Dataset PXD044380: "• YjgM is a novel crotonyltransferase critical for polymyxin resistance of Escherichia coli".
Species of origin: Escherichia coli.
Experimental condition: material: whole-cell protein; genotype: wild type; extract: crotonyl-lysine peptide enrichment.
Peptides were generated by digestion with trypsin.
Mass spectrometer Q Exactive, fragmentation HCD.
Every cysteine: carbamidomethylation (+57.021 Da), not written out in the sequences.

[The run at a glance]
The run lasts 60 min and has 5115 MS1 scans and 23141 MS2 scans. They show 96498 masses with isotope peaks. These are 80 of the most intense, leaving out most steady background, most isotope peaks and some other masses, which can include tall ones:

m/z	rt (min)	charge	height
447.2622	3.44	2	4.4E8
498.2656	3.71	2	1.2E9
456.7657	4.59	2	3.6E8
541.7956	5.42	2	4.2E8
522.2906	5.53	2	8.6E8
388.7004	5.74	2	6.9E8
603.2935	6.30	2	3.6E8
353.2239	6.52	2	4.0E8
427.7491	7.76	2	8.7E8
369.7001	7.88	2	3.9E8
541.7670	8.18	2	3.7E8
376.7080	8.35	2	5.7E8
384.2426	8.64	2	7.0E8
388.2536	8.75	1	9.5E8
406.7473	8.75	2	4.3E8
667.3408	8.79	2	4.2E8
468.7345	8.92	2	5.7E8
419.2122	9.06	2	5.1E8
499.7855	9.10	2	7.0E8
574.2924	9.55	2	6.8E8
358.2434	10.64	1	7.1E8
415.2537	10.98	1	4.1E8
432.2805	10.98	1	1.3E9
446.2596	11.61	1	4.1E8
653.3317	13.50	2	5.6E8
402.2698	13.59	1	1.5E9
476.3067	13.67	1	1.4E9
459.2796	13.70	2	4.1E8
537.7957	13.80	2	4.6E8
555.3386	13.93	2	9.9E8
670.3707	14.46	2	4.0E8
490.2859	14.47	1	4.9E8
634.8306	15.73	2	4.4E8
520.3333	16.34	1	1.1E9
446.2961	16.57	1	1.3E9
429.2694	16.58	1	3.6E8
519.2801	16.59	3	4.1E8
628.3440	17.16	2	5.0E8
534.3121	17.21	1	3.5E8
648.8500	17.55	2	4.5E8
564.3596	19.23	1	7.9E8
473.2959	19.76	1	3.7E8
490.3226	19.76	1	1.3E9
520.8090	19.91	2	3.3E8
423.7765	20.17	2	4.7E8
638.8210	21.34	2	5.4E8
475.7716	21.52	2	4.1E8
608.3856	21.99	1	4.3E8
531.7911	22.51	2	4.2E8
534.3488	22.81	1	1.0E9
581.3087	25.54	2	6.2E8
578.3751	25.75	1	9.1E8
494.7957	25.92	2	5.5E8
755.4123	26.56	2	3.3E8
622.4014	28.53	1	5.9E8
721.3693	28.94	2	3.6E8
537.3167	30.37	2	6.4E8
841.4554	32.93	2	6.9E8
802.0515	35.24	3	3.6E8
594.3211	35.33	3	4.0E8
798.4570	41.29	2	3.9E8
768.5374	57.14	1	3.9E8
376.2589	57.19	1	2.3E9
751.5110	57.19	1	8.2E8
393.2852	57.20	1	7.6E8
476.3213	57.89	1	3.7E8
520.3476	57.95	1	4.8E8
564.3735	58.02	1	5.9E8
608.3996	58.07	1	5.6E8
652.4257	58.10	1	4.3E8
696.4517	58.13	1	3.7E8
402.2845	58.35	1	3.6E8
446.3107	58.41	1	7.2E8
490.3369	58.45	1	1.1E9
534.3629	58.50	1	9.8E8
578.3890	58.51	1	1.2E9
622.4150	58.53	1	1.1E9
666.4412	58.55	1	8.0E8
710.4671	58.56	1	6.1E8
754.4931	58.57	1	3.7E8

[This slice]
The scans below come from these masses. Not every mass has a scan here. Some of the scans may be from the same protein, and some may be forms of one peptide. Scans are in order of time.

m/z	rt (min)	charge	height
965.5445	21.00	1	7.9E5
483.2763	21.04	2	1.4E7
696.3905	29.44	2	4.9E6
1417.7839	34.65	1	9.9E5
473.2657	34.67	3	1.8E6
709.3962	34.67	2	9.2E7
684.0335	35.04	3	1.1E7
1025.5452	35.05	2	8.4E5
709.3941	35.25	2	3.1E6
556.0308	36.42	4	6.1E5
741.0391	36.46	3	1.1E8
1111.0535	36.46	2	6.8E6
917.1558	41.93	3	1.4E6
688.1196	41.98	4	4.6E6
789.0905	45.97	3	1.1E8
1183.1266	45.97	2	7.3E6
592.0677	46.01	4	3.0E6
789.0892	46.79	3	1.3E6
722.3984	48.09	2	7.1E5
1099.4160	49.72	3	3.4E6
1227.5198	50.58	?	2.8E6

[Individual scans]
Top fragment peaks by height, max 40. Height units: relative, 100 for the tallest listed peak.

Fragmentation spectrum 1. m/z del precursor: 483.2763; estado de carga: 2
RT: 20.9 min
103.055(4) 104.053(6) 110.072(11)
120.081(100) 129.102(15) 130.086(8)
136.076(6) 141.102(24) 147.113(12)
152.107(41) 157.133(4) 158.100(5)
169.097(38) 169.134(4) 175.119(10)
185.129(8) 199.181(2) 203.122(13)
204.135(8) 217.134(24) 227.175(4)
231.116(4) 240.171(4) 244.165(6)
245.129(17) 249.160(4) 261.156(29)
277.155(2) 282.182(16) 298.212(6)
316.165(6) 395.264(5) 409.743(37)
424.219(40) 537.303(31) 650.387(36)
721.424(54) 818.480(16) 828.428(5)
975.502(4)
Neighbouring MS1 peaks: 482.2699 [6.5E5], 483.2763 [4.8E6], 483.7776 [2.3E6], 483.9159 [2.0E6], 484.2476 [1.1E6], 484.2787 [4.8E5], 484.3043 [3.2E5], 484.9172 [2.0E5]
Candidates:
  FPAIIYGGK, 99%
From: Large ribosomal subunit protein bL25 (rplY, P68919)
Peak identities: 120.081 (imm. F); 721.424 (y_7+); 424.219 (y_4+); 169.097 (internal PA); 409.743 (y_8++); 650.387 (y_6+); 537.303 (y_5+); 261.156 (y_3+); 217.134 (a_2+); 141.102 (internal PA-CO); 245.129 (b_2+); 818.480 (y_8+); 282.182 (internal PAI); 129.102 (y_1-H2O+); 147.113 (y_1+); 204.135 (y_2+); 185.129 (internal AI); 130.086 (y_1-NH3+); 316.165 (b_3+); 298.212 (internal AII); 136.076 (imm. Y); 395.264 (internal PAII); 249.160 (internal IY-CO); 227.175 (internal II); 157.133 (internal AI-CO); 199.181 (internal II-CO); 277.155 (internal IY)

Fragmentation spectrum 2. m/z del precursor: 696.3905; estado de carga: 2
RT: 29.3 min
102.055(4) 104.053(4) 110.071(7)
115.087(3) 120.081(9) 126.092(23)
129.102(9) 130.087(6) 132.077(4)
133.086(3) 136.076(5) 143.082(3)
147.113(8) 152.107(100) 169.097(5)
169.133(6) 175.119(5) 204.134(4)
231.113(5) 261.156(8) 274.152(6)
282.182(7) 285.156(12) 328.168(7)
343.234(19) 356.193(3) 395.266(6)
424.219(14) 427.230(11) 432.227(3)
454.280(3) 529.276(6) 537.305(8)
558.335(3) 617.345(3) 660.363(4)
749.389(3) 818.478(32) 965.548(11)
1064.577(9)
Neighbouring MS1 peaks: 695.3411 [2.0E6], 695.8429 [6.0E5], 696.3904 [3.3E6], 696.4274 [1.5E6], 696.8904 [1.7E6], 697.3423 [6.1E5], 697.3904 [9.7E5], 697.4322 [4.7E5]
Compared with scan 1, the neutral mass is about 426.23 Da heavier. Recurring here: scan 1's y_1+, y_2+, y_3+, y_4+, y_5+ and y_8+.
Candidates:
  AANK(ac)FPAIIYGGK, 90%
From: Large ribosomal subunit protein bL25 (rplY, P68919)
Peak identities: 818.478 (y_8+); 126.092 (imm. K(ac)-NH3); 424.219 (y_4+); 965.548 (y_9+); 427.230 (b_4+); 120.081 (imm. F); 129.102 (y_1-H2O+); 537.305 (y_5+); 147.113 (y_1+); 261.156 (y_3+); 282.182 (internal PAI); 130.087 (y_1-NH3+); 395.266 (internal PAII); 529.276 (internal NK(ac)FP); 136.076 (imm. Y); 204.134 (y_2+); 115.087 (a_2+); 143.082 (b_2+); 356.193 (internal ANK(ac)); 432.227 (internal NK(ac)F)

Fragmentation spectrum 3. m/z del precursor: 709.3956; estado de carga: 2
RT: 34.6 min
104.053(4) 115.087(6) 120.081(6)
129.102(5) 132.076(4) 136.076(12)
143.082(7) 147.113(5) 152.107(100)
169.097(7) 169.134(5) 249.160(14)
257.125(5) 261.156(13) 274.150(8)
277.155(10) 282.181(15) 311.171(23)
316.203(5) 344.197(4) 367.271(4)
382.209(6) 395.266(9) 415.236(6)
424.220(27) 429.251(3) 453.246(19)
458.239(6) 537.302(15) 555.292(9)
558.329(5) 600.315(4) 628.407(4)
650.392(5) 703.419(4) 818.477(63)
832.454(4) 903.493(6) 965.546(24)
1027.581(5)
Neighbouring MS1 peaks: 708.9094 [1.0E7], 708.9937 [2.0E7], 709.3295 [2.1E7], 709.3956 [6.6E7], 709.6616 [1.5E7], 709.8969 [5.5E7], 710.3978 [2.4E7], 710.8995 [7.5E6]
Against scan 2, the neutral mass is about 26.01 Da heavier. Shared peaks include scan 2's b_2+, y_1+, y_3+, y_4+, y_5+, y_8+ and y_9+. Shifted by that mass: scan 2's b_4+ to 453.246.
Candidates:
  AANK(cr)FPAIIYGGK, 99%
From: Large ribosomal subunit protein bL25 (rplY, P68919)
Peak identities: 818.477 (y_8+); 424.220 (y_4+); 965.546 (y_9+); 311.171 (internal NK(cr)); 453.246 (b_4+); 282.181 (internal PAI); 537.302 (y_5+); 249.160 (internal IY-CO); 261.156 (y_3+); 136.076 (imm. Y); 277.155 (internal IY); 555.292 (internal NK(cr)FP); 395.266 (internal PAII); 169.097 (internal PA); 143.082 (b_2+); 120.081 (imm. F); 382.209 (internal ANK(cr)); 458.239 (internal NK(cr)F); 115.087 (a_2+); 316.203 (internal K(cr)F-CO); 147.113 (y_1+); 558.329 (internal PAIIY); 129.102 (y_1-H2O+); 257.125 (b_3+); 650.392 (y_6+); 344.197 (internal K(cr)F); 600.315 (b_5+); 429.251 (internal FPAI)

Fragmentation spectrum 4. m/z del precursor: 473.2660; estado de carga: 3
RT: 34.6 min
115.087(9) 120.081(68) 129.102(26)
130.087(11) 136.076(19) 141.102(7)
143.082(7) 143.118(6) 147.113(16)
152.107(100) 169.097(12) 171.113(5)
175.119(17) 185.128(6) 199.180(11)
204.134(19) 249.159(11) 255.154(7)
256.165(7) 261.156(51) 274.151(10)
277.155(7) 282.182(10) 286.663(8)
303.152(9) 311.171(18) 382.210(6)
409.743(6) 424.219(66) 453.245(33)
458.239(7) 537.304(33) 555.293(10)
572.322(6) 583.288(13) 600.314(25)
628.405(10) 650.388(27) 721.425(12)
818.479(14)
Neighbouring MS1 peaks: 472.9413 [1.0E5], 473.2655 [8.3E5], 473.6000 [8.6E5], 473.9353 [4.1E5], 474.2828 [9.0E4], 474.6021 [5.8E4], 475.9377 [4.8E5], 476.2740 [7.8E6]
Same neutral mass as scan 3, in a different charge state and at about the same time. Recurring here: that scan's b_4+, b_5+, y_1+, y_3+, y_4+, y_5+, y_6+ and y_8+.
Candidates:
  AANK(cr)FPAIIYGGK, 99%
From: Large ribosomal subunit protein bL25 (rplY, P68919)
Peak identities: 120.081 (imm. F); 424.219 (y_4+); 261.156 (y_3+); 453.245 (b_4+); 537.304 (y_5+); 650.388 (y_6+); 129.102 (y_1-H2O+); 600.314 (b_5+); 136.076 (imm. Y); 204.134 (y_2+); 311.171 (internal NK(cr)); 147.113 (y_1+); 818.479 (y_8+); 583.288 (b_5-NH3+); 169.097 (internal PA); 721.425 (y_7+); 249.159 (internal IY-CO); 130.087 (y_1-NH3+); 282.182 (internal PAI); 555.293 (internal NK(cr)FP); 115.087 (a_2+); 277.155 (internal IY); 141.102 (internal PA-CO); 143.082 (b_2+); 458.239 (internal NK(cr)F); 185.128 (internal AI); 572.322 (a_5+); 409.743 (y_8++); 382.210 (internal ANK(cr))

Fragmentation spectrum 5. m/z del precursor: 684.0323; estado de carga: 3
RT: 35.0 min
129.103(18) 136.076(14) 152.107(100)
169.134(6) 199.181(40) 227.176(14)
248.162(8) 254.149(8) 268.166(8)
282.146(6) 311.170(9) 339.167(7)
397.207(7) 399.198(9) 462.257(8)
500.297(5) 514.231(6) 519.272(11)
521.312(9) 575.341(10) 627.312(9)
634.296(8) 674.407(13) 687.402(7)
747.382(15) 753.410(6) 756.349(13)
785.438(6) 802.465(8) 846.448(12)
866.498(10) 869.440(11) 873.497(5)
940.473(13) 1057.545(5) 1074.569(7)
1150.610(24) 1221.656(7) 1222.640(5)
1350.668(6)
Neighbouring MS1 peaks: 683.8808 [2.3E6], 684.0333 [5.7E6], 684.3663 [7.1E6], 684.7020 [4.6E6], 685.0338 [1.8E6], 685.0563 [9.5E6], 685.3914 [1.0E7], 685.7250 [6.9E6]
Candidates:
  IIYGGK(cr)EAPLAIELDHDK, 90%
From: Large ribosomal subunit protein bL25 (rplY, P68919)
Peak identities: 199.181 (a_2+); 1150.610 (y_10+); 129.103 (y_1-H2O+); 227.176 (b_2+); 136.076 (imm. Y); 756.349 (y_6+); 940.473 (y_8+); 869.440 (y_7+); 311.170 (internal GGK(cr)); 627.312 (y_5+); 399.198 (y_3+); 1221.656 (y_11+); 397.207 (internal K(cr)EA); 514.231 (y_4+); 1350.668 (y_12+)

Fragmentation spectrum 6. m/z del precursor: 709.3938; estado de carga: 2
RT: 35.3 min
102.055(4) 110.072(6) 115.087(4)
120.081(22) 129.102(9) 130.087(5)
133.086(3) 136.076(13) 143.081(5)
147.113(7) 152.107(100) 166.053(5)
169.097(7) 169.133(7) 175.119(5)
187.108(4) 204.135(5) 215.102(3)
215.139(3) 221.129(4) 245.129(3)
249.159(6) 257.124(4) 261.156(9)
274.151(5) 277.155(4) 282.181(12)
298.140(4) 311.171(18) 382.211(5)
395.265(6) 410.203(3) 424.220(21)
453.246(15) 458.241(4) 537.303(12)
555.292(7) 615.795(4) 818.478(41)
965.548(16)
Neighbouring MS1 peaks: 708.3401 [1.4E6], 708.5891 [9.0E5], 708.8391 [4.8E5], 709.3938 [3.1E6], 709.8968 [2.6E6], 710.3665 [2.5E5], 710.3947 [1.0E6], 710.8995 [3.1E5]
Same neutral mass as scan 4, at another charge. Shared peaks include that scan's b_2+, b_4+, y_1+, y_2+, y_3+, y_4+, y_5+ and y_8+.
Candidates:
  AANK(cr)FPAIIYGGK, 99%
From: Large ribosomal subunit protein bL25 (rplY, P68919)
Peak identities: 818.478 (y_8+); 120.081 (imm. F); 424.220 (y_4+); 311.171 (internal NK(cr)); 965.548 (y_9+); 453.246 (b_4+); 136.076 (imm. Y); 282.181 (internal PAI); 537.303 (y_5+); 261.156 (y_3+); 129.102 (y_1-H2O+); 147.113 (y_1+); 555.292 (internal NK(cr)FP); 169.097 (internal PA); 395.265 (internal PAII); 249.159 (internal IY-CO); 143.081 (b_2+); 382.211 (internal ANK(cr)); 204.135 (y_2+); 130.087 (y_1-NH3+); 115.087 (a_2+); 187.108 (y_2-NH3+); 458.241 (internal NK(cr)F); 257.124 (b_3+); 277.155 (internal IY); 245.129 (internal FP)

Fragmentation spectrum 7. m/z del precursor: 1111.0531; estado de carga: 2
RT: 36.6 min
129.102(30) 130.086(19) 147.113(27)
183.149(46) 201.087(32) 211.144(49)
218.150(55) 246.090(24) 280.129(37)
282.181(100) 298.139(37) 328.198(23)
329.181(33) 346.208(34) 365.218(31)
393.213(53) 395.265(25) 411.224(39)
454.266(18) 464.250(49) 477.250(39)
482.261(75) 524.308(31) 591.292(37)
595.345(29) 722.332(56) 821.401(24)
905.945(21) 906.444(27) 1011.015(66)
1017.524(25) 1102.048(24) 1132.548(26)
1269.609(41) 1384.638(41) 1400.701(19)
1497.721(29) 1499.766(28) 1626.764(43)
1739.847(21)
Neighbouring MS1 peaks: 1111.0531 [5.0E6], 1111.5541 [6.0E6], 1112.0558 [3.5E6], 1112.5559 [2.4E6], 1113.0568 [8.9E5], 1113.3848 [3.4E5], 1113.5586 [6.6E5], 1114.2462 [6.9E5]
Candidates:
  EAPLAIELDHDK(cr)VMNMQAK, 99%
From: Large ribosomal subunit protein bL25 (rplY, P68919)
Peak identities: 282.181 (internal APL); 482.261 (b_5+); 1011.015 (y_17++); 722.332 (y_6+); 218.150 (y_2+); 393.213 (b_4-H2O+); 464.250 (b_5-H2O+); 211.144 (internal PL); 183.149 (internal PL-CO); 1626.764 (y_13+); 1269.609 (y_10+); 1384.638 (y_11+); 477.250 (y_4+); 411.224 (b_4+); 591.292 (y_5+); 280.129 (b_3-H2O+); 298.139 (b_3+); 346.208 (y_3+); 329.181 (y_3-NH3+); 201.087 (b_2+); 524.308 (internal PLAIE); 129.102 (y_1-H2O+); 595.345 (b_6+); 1497.721 (y_12+); 1499.766 (b_13+); 906.444 (y_15++ isotope); 147.113 (y_1+); 1132.548 (y_9+); 1017.524 (y_8+); 395.265 (internal PLAI); 1102.048 (prec-H2O++); 246.090 (internal MN); 821.401 (y_7+); 328.198 (y_3-H2O+); 1739.847 (y_14+); 905.945 (y_15++); 130.086 (y_1-NH3+); 1400.701 (b_12+); 454.266 (a_5+)

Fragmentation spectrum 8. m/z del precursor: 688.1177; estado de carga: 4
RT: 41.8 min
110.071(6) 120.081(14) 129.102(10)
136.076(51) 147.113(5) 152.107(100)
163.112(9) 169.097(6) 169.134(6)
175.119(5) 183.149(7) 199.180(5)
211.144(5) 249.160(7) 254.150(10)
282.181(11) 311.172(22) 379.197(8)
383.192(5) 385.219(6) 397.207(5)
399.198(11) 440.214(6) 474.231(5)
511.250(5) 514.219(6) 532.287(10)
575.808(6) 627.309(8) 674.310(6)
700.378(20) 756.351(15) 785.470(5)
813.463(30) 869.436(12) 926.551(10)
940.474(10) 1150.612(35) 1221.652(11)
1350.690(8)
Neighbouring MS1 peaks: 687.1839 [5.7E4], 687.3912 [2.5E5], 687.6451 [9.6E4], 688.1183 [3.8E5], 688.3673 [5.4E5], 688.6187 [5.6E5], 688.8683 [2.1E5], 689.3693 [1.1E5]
Against scan 5, the neutral mass is about 699.37 Da heavier. The peaks in common include scan 5's y_3+, y_5+, y_6+, y_7+, y_8+, y_10+, y_11+ and y_12+. Shifted by that mass: that scan's b_2+ to 926.551 (b_9+ here).
Candidates:
  AANKFPAIIYGGK(cr)EAPLAIELDHDK, 99%
From: Large ribosomal subunit protein bL25 (rplY, P68919)
Peak identities: 136.076 (imm. Y); 1150.612 (y_10+); 813.463 (b_8+); 311.172 (internal GGK(cr)); 700.378 (b_7+); 756.351 (y_6+); 120.081 (imm. F); 869.436 (y_7+); 1221.652 (y_11+); 399.198 (y_3+); 282.181 (internal PAI); 254.150 (internal GK(cr)); 129.102 (y_1-H2O+); 532.287 (b_5+); 940.474 (y_8+); 926.551 (b_9+); 627.309 (y_5+); 379.197 (internal K(cr)EA-H2O); 1350.690 (y_12+); 183.149 (internal PL-CO); 575.808 (y_10++); 110.071 (imm. H); 440.214 (internal GGK(cr)E); 169.097 (internal PA); 385.219 (b_4+); 383.192 (internal GK(cr)E); 397.207 (internal K(cr)EA); 147.113 (y_1+); 211.144 (internal PL); 785.470 (a_8+)

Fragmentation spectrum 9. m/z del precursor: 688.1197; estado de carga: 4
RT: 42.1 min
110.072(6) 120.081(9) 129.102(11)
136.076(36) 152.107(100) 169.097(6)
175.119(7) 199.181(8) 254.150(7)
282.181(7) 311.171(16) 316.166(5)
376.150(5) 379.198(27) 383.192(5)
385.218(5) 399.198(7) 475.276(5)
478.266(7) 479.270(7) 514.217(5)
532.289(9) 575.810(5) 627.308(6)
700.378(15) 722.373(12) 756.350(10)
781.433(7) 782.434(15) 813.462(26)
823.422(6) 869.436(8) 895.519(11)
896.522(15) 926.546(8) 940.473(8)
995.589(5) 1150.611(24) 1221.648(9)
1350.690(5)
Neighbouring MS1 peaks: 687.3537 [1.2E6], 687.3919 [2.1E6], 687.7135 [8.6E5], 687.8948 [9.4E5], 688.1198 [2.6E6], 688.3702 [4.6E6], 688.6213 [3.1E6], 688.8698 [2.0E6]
The same precursor as scan 8 and at about the same time. Shared peaks include scan 8's y_5+, y_6+, y_7+, y_8+, y_10+, y_10++, y_11+ and y_12+.
Candidates:
  AANKFPAIIYGGK(cr)EAPLAIELDHDK, 99%
From: Large ribosomal subunit protein bL25 (rplY, P68919)
Peak identities: 136.076 (imm. Y); 813.462 (b_8+); 1150.611 (y_10+); 311.171 (internal GGK(cr)); 700.378 (b_7+); 129.102 (y_1-H2O+); 756.350 (y_6+); 1221.648 (y_11+); 120.081 (imm. F); 532.289 (b_5+); 940.473 (y_8+); 926.546 (b_9+); 869.436 (y_7+); 399.198 (y_3+); 254.150 (internal GK(cr)); 282.181 (internal PAI); 627.308 (y_5+); 169.097 (internal PA); 110.072 (imm. H); 1350.690 (y_12+); 316.166 (internal FPA); 383.192 (internal GK(cr)E); 575.810 (y_10++); 385.218 (b_4+)

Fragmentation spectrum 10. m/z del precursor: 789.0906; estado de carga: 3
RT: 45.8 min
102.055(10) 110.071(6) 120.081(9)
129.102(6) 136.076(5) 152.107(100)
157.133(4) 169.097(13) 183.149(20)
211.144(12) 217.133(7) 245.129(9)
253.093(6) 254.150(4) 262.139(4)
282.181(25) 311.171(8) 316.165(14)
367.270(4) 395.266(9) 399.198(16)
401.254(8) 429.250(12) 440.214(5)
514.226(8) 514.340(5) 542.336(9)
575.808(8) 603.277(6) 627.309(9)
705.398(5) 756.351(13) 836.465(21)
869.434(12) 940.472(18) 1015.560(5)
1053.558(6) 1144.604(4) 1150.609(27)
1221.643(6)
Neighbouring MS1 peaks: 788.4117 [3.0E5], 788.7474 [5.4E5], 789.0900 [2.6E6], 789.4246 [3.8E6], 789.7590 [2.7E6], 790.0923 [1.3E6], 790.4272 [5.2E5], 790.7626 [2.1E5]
Relative to scan 5, this peptide measures about 315.17 Da heavier. Shared peaks include scan 5's y_3+, y_4+, y_5+, y_6+, y_7+, y_8+, y_10+ and y_11+.
Candidates:
  FPAIIYGGK(cr)EAPLAIELDHDK, 90%
From: Large ribosomal subunit protein bL25 (rplY, P68919)
Peak identities: 1150.609 (y_10+); 282.181 (internal PAI); 183.149 (internal PL-CO); 940.472 (y_8+); 399.198 (y_3+); 316.165 (b_3+); 169.097 (internal PA); 756.351 (y_6+); 429.250 (b_4+); 869.434 (y_7+); 211.144 (internal PL); 102.055 (imm. E); 542.336 (b_5+); 395.266 (internal PAII); 120.081 (imm. F); 245.129 (b_2+); 627.309 (y_5+); 401.254 (a_4+); 311.171 (internal GGK(cr)); 514.226 (y_4+); 575.808 (y_10++); 217.133 (a_2+); 253.093 (internal DH); 1053.558 (y_9+); 110.071 (imm. H); 129.102 (y_1-H2O+); 1221.643 (y_11+); 705.398 (b_6+); 440.214 (internal GGK(cr)E); 514.340 (a_5+); 136.076 (imm. Y); 1015.560 (b_9+); 1144.604 (b_10+); 262.139 (y_2+); 254.150 (internal GK(cr))

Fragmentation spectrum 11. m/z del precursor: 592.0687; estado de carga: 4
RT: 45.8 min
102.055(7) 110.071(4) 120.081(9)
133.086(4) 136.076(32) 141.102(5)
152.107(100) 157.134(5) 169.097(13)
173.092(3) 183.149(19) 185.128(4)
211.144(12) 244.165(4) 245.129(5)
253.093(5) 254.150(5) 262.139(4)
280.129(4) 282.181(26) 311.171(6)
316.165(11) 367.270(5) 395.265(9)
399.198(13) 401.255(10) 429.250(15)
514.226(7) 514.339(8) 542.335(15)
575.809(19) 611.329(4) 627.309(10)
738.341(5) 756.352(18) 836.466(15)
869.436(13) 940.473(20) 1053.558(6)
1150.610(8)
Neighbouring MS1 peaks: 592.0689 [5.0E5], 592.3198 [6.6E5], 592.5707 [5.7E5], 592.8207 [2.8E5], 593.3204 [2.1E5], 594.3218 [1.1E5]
Same neutral mass as scan 10, at another charge and at about the same time. The peaks in common include scan 10's y_4+, y_5+, y_6+, y_7+, y_8+, y_9+, y_10+ and y_10++.
Candidates:
  FPAIIYGGK(cr)EAPLAIELDHDK, 99%
From: Large ribosomal subunit protein bL25 (rplY, P68919)
Peak identities: 136.076 (imm. Y); 282.181 (internal PAI); 940.473 (y_8+); 183.149 (internal PL-CO); 575.809 (y_10++); 756.352 (y_6+); 429.250 (b_4+); 542.335 (b_5+); 869.436 (y_7+); 169.097 (internal PA); 399.198 (y_3+); 211.144 (internal PL); 316.165 (b_3+); 401.255 (a_4+); 627.309 (y_5+); 395.265 (internal PAII); 120.081 (imm. F); 1150.610 (y_10+); 514.339 (a_5+); 514.226 (y_4+); 102.055 (imm. E); 311.171 (internal GGK(cr)); 1053.558 (y_9+); 157.134 (internal AI-CO); 254.150 (internal GK(cr)); 245.129 (b_2+); 141.102 (internal PA-CO); 253.093 (internal DH); 738.341 (y_6-H2O+); 262.139 (y_2+); 185.128 (internal AI); 611.329 (y_11++); 110.071 (imm. H)

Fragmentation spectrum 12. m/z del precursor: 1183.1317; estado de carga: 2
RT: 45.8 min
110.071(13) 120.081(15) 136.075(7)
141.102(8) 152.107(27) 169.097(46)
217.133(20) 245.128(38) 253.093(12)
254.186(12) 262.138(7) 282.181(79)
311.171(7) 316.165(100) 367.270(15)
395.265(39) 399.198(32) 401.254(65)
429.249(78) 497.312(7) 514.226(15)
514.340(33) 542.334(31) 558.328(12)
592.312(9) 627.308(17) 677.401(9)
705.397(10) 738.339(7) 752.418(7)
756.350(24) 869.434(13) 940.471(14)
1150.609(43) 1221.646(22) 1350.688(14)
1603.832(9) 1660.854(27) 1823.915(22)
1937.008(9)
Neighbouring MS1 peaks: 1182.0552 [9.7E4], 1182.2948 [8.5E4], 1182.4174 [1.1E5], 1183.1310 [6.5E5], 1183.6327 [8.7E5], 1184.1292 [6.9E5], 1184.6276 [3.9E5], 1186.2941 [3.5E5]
Same neutral mass as scan 10, in a different charge state and at about the same time. Recurring here: that scan's y_3+, y_4+, y_5+, y_6+, y_7+, y_8+, y_10+ and y_11+.
Candidates:
  FPAIIYGGK(cr)EAPLAIELDHDK, 99%
From: Large ribosomal subunit protein bL25 (rplY, P68919)
Peak identities: 316.165 (b_3+); 282.181 (internal PAI); 429.249 (b_4+); 401.254 (a_4+); 169.097 (internal PA); 1150.609 (y_10+); 395.265 (internal PAII); 245.128 (b_2+); 514.340 (a_5+); 399.198 (y_3+); 542.334 (b_5+); 1660.854 (y_15+); 756.350 (y_6+); 1823.915 (y_16+); 1221.646 (y_11+); 217.133 (a_2+); 627.308 (y_5+); 514.226 (y_4+); 120.081 (imm. F); 1350.688 (y_12+); 940.471 (y_8+); 869.434 (y_7+); 110.071 (imm. H); 253.093 (internal DH); 558.328 (internal PAIIY); 705.397 (b_6+); 1603.832 (y_14+); 677.401 (a_6+); 1937.008 (y_17+); 141.102 (internal PA-CO); 136.075 (imm. Y); 738.339 (y_6-H2O+); 262.138 (y_2+); 311.171 (internal GGK(cr))

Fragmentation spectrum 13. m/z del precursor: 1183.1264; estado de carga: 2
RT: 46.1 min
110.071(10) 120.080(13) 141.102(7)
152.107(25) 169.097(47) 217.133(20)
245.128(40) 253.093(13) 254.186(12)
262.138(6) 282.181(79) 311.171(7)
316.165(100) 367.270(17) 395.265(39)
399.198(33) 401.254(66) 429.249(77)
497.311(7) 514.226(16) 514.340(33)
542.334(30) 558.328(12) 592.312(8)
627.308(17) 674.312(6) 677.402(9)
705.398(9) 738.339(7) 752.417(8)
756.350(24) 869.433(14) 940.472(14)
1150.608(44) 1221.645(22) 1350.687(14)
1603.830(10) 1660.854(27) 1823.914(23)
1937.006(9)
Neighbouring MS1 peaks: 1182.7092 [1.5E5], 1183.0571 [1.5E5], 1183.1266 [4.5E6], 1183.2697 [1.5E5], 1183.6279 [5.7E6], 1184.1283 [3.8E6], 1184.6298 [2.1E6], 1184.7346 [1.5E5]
Same neutral mass as scan 11, at another charge and at about the same time. Shared peaks include that scan's y_2+, y_3+, y_4+, y_5+, y_6+, y_7+, y_8+ and y_10+.
Candidates:
  FPAIIYGGK(cr)EAPLAIELDHDK, 99%
From: Large ribosomal subunit protein bL25 (rplY, P68919)
Peak identities: 316.165 (b_3+); 282.181 (internal PAI); 429.249 (b_4+); 401.254 (a_4+); 169.097 (internal PA); 1150.608 (y_10+); 245.128 (b_2+); 395.265 (internal PAII); 399.198 (y_3+); 514.340 (a_5+); 542.334 (b_5+); 1660.854 (y_15+); 756.350 (y_6+); 1823.914 (y_16+); 1221.645 (y_11+); 217.133 (a_2+); 627.308 (y_5+); 514.226 (y_4+); 940.472 (y_8+); 1350.687 (y_12+); 869.433 (y_7+); 120.080 (imm. F); 253.093 (internal DH); 558.328 (internal PAIIY); 1603.830 (y_14+); 110.071 (imm. H); 677.402 (a_6+); 1937.006 (y_17+); 705.398 (b_6+); 141.102 (internal PA-CO); 311.171 (internal GGK(cr)); 738.339 (y_6-H2O+); 262.138 (y_2+)

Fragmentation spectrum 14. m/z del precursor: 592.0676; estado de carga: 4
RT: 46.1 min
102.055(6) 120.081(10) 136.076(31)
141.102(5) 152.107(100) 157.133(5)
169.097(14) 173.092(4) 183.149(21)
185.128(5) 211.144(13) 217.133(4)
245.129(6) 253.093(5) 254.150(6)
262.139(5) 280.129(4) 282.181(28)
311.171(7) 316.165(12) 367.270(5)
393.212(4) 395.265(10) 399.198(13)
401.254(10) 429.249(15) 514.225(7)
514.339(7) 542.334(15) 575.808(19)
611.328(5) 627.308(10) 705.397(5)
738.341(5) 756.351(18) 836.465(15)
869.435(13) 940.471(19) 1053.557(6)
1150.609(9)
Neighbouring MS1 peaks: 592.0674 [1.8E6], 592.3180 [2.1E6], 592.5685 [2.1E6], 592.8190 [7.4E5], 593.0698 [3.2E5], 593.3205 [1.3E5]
The same neutral mass as scan 13, in a different charge state and at about the same time. Recurring here: that scan's y_2+, y_3+, y_4+, y_5+, y_6+, y_7+, y_8+ and y_10+.
Candidates:
  FPAIIYGGK(cr)EAPLAIELDHDK, 99%
From: Large ribosomal subunit protein bL25 (rplY, P68919)
Peak identities: 136.076 (imm. Y); 282.181 (internal PAI); 183.149 (internal PL-CO); 940.471 (y_8+); 575.808 (y_10++); 756.351 (y_6+); 429.249 (b_4+); 542.334 (b_5+); 169.097 (internal PA); 869.435 (y_7+); 211.144 (internal PL); 399.198 (y_3+); 316.165 (b_3+); 627.308 (y_5+); 120.081 (imm. F); 395.265 (internal PAII); 401.254 (a_4+); 1150.609 (y_10+); 514.339 (a_5+); 311.171 (internal GGK(cr)); 514.225 (y_4+); 1053.557 (y_9+); 102.055 (imm. E); 245.129 (b_2+); 254.150 (internal GK(cr)); 738.341 (y_6-H2O+); 253.093 (internal DH); 141.102 (internal PA-CO); 157.133 (internal AI-CO); 262.139 (y_2+); 185.128 (internal AI); 611.328 (y_11++); 705.397 (b_6+); 217.133 (a_2+)

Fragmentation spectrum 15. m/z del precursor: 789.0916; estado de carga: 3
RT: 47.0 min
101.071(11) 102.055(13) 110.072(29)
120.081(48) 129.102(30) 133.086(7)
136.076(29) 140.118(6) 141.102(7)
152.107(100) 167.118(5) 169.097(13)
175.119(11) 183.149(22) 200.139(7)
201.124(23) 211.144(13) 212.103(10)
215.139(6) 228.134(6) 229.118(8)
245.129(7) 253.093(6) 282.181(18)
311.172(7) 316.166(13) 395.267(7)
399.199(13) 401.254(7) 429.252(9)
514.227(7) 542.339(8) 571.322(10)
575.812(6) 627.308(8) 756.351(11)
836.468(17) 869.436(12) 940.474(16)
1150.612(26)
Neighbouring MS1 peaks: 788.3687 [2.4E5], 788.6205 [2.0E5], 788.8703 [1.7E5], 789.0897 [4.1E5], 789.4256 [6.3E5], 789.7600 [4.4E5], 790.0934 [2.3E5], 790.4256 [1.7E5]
The same precursor as scan 10. Recurring here: scan 10's y_3+, y_4+, y_5+, y_6+, y_7+, y_8+, y_10+ and y_10++.
Candidates:
  FPAIIYGGK(cr)EAPLAIELDHDK, 90%
From: Large ribosomal subunit protein bL25 (rplY, P68919)
Peak identities: 120.081 (imm. F); 129.102 (y_1-H2O+); 110.072 (imm. H); 136.076 (imm. Y); 1150.612 (y_10+); 282.181 (internal PAI); 940.474 (y_8+); 399.199 (y_3+); 316.166 (b_3+); 102.055 (imm. E); 869.436 (y_7+); 756.351 (y_6+); 429.252 (b_4+); 627.308 (y_5+); 542.339 (b_5+); 245.129 (b_2+); 401.254 (a_4+); 311.172 (internal GGK(cr)); 514.227 (y_4+); 395.267 (internal PAII); 575.812 (y_10++)

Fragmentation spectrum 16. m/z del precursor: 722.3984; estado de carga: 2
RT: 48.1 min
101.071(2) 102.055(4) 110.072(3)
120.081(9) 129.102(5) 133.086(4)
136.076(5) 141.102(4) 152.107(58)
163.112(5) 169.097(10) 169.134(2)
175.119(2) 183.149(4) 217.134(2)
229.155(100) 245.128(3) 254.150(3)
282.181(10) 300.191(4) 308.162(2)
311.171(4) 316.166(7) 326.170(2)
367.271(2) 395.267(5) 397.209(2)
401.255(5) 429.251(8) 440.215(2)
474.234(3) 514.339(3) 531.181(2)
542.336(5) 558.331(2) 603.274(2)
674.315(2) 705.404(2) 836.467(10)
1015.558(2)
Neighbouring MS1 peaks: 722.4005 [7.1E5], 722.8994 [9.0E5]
Against scan 13, the neutral mass is about 921.46 Da lighter. Recurring here: scan 13's b_2+, b_3+, b_4+, b_5+ and b_6+. Moved by the same mass: scan 13's y_10+ to 229.155 (y_2+ here), y_11+ to 300.191 (y_3+ here).
Candidates:
  FPAIIYGGK(cr)EAPL, 90%
From: Large ribosomal subunit protein bL25 (rplY, P68919)
Peak identities: 229.155 (y_2+); 282.181 (y_3-H2O+); 169.097 (internal PA); 120.081 (imm. F); 429.251 (b_4+); 316.166 (b_3+); 542.336 (b_5+); 136.076 (imm. Y); 395.267 (internal PAII); 401.255 (a_4+); 311.171 (internal GGK(cr)); 102.055 (imm. E); 300.191 (y_3+); 141.102 (internal PA-CO); 514.339 (a_5+); 245.128 (b_2+); 254.150 (internal GK(cr)); 474.234 (internal YGGK(cr)); 397.209 (internal K(cr)EA); 1015.558 (b_9+); 558.331 (internal PAIIY); 440.215 (internal GGK(cr)E); 326.170 (internal K(cr)E); 705.404 (b_6+); 217.134 (a_2+); 308.162 (internal K(cr)E-H2O)

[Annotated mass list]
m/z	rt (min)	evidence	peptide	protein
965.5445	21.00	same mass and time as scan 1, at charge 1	FPAIIYGGK	rplY
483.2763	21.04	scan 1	FPAIIYGGK	rplY
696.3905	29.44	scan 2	AANK(ac)FPAIIYGGK	rplY
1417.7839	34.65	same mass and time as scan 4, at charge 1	AANK(cr)FPAIIYGGK	rplY
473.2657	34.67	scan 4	AANK(cr)FPAIIYGGK	rplY
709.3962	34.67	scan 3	AANK(cr)FPAIIYGGK	rplY
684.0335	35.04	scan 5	IIYGGK(cr)EAPLAIELDHDK	rplY
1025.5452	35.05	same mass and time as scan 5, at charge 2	IIYGGK(cr)EAPLAIELDHDK	rplY
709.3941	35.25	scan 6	AANK(cr)FPAIIYGGK	rplY
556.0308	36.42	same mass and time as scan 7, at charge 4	EAPLAIELDHDK(cr)VMNMQAK	rplY
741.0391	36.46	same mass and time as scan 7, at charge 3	EAPLAIELDHDK(cr)VMNMQAK	rplY
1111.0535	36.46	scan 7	EAPLAIELDHDK(cr)VMNMQAK	rplY
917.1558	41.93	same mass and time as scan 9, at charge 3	AANKFPAIIYGGK(cr)EAPLAIELDHDK	rplY
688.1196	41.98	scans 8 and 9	AANKFPAIIYGGK(cr)EAPLAIELDHDK	rplY
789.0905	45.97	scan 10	FPAIIYGGK(cr)EAPLAIELDHDK	rplY
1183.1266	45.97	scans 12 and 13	FPAIIYGGK(cr)EAPLAIELDHDK	rplY
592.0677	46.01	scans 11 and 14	FPAIIYGGK(cr)EAPLAIELDHDK	rplY
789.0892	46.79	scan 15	FPAIIYGGK(cr)EAPLAIELDHDK	rplY
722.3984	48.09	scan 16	FPAIIYGGK(cr)EAPL	rplY
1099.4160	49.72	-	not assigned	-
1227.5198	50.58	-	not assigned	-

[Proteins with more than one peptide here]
- Scans 1, 2, 3, 4, 5, 6, 7, 8, 9, 10, 11, 12, 13, 14, 15 and 16: 7 peptides of Large ribosomal subunit protein bL25 (rplY, P68919). These scans cover residues 22-53 of its 94 residues.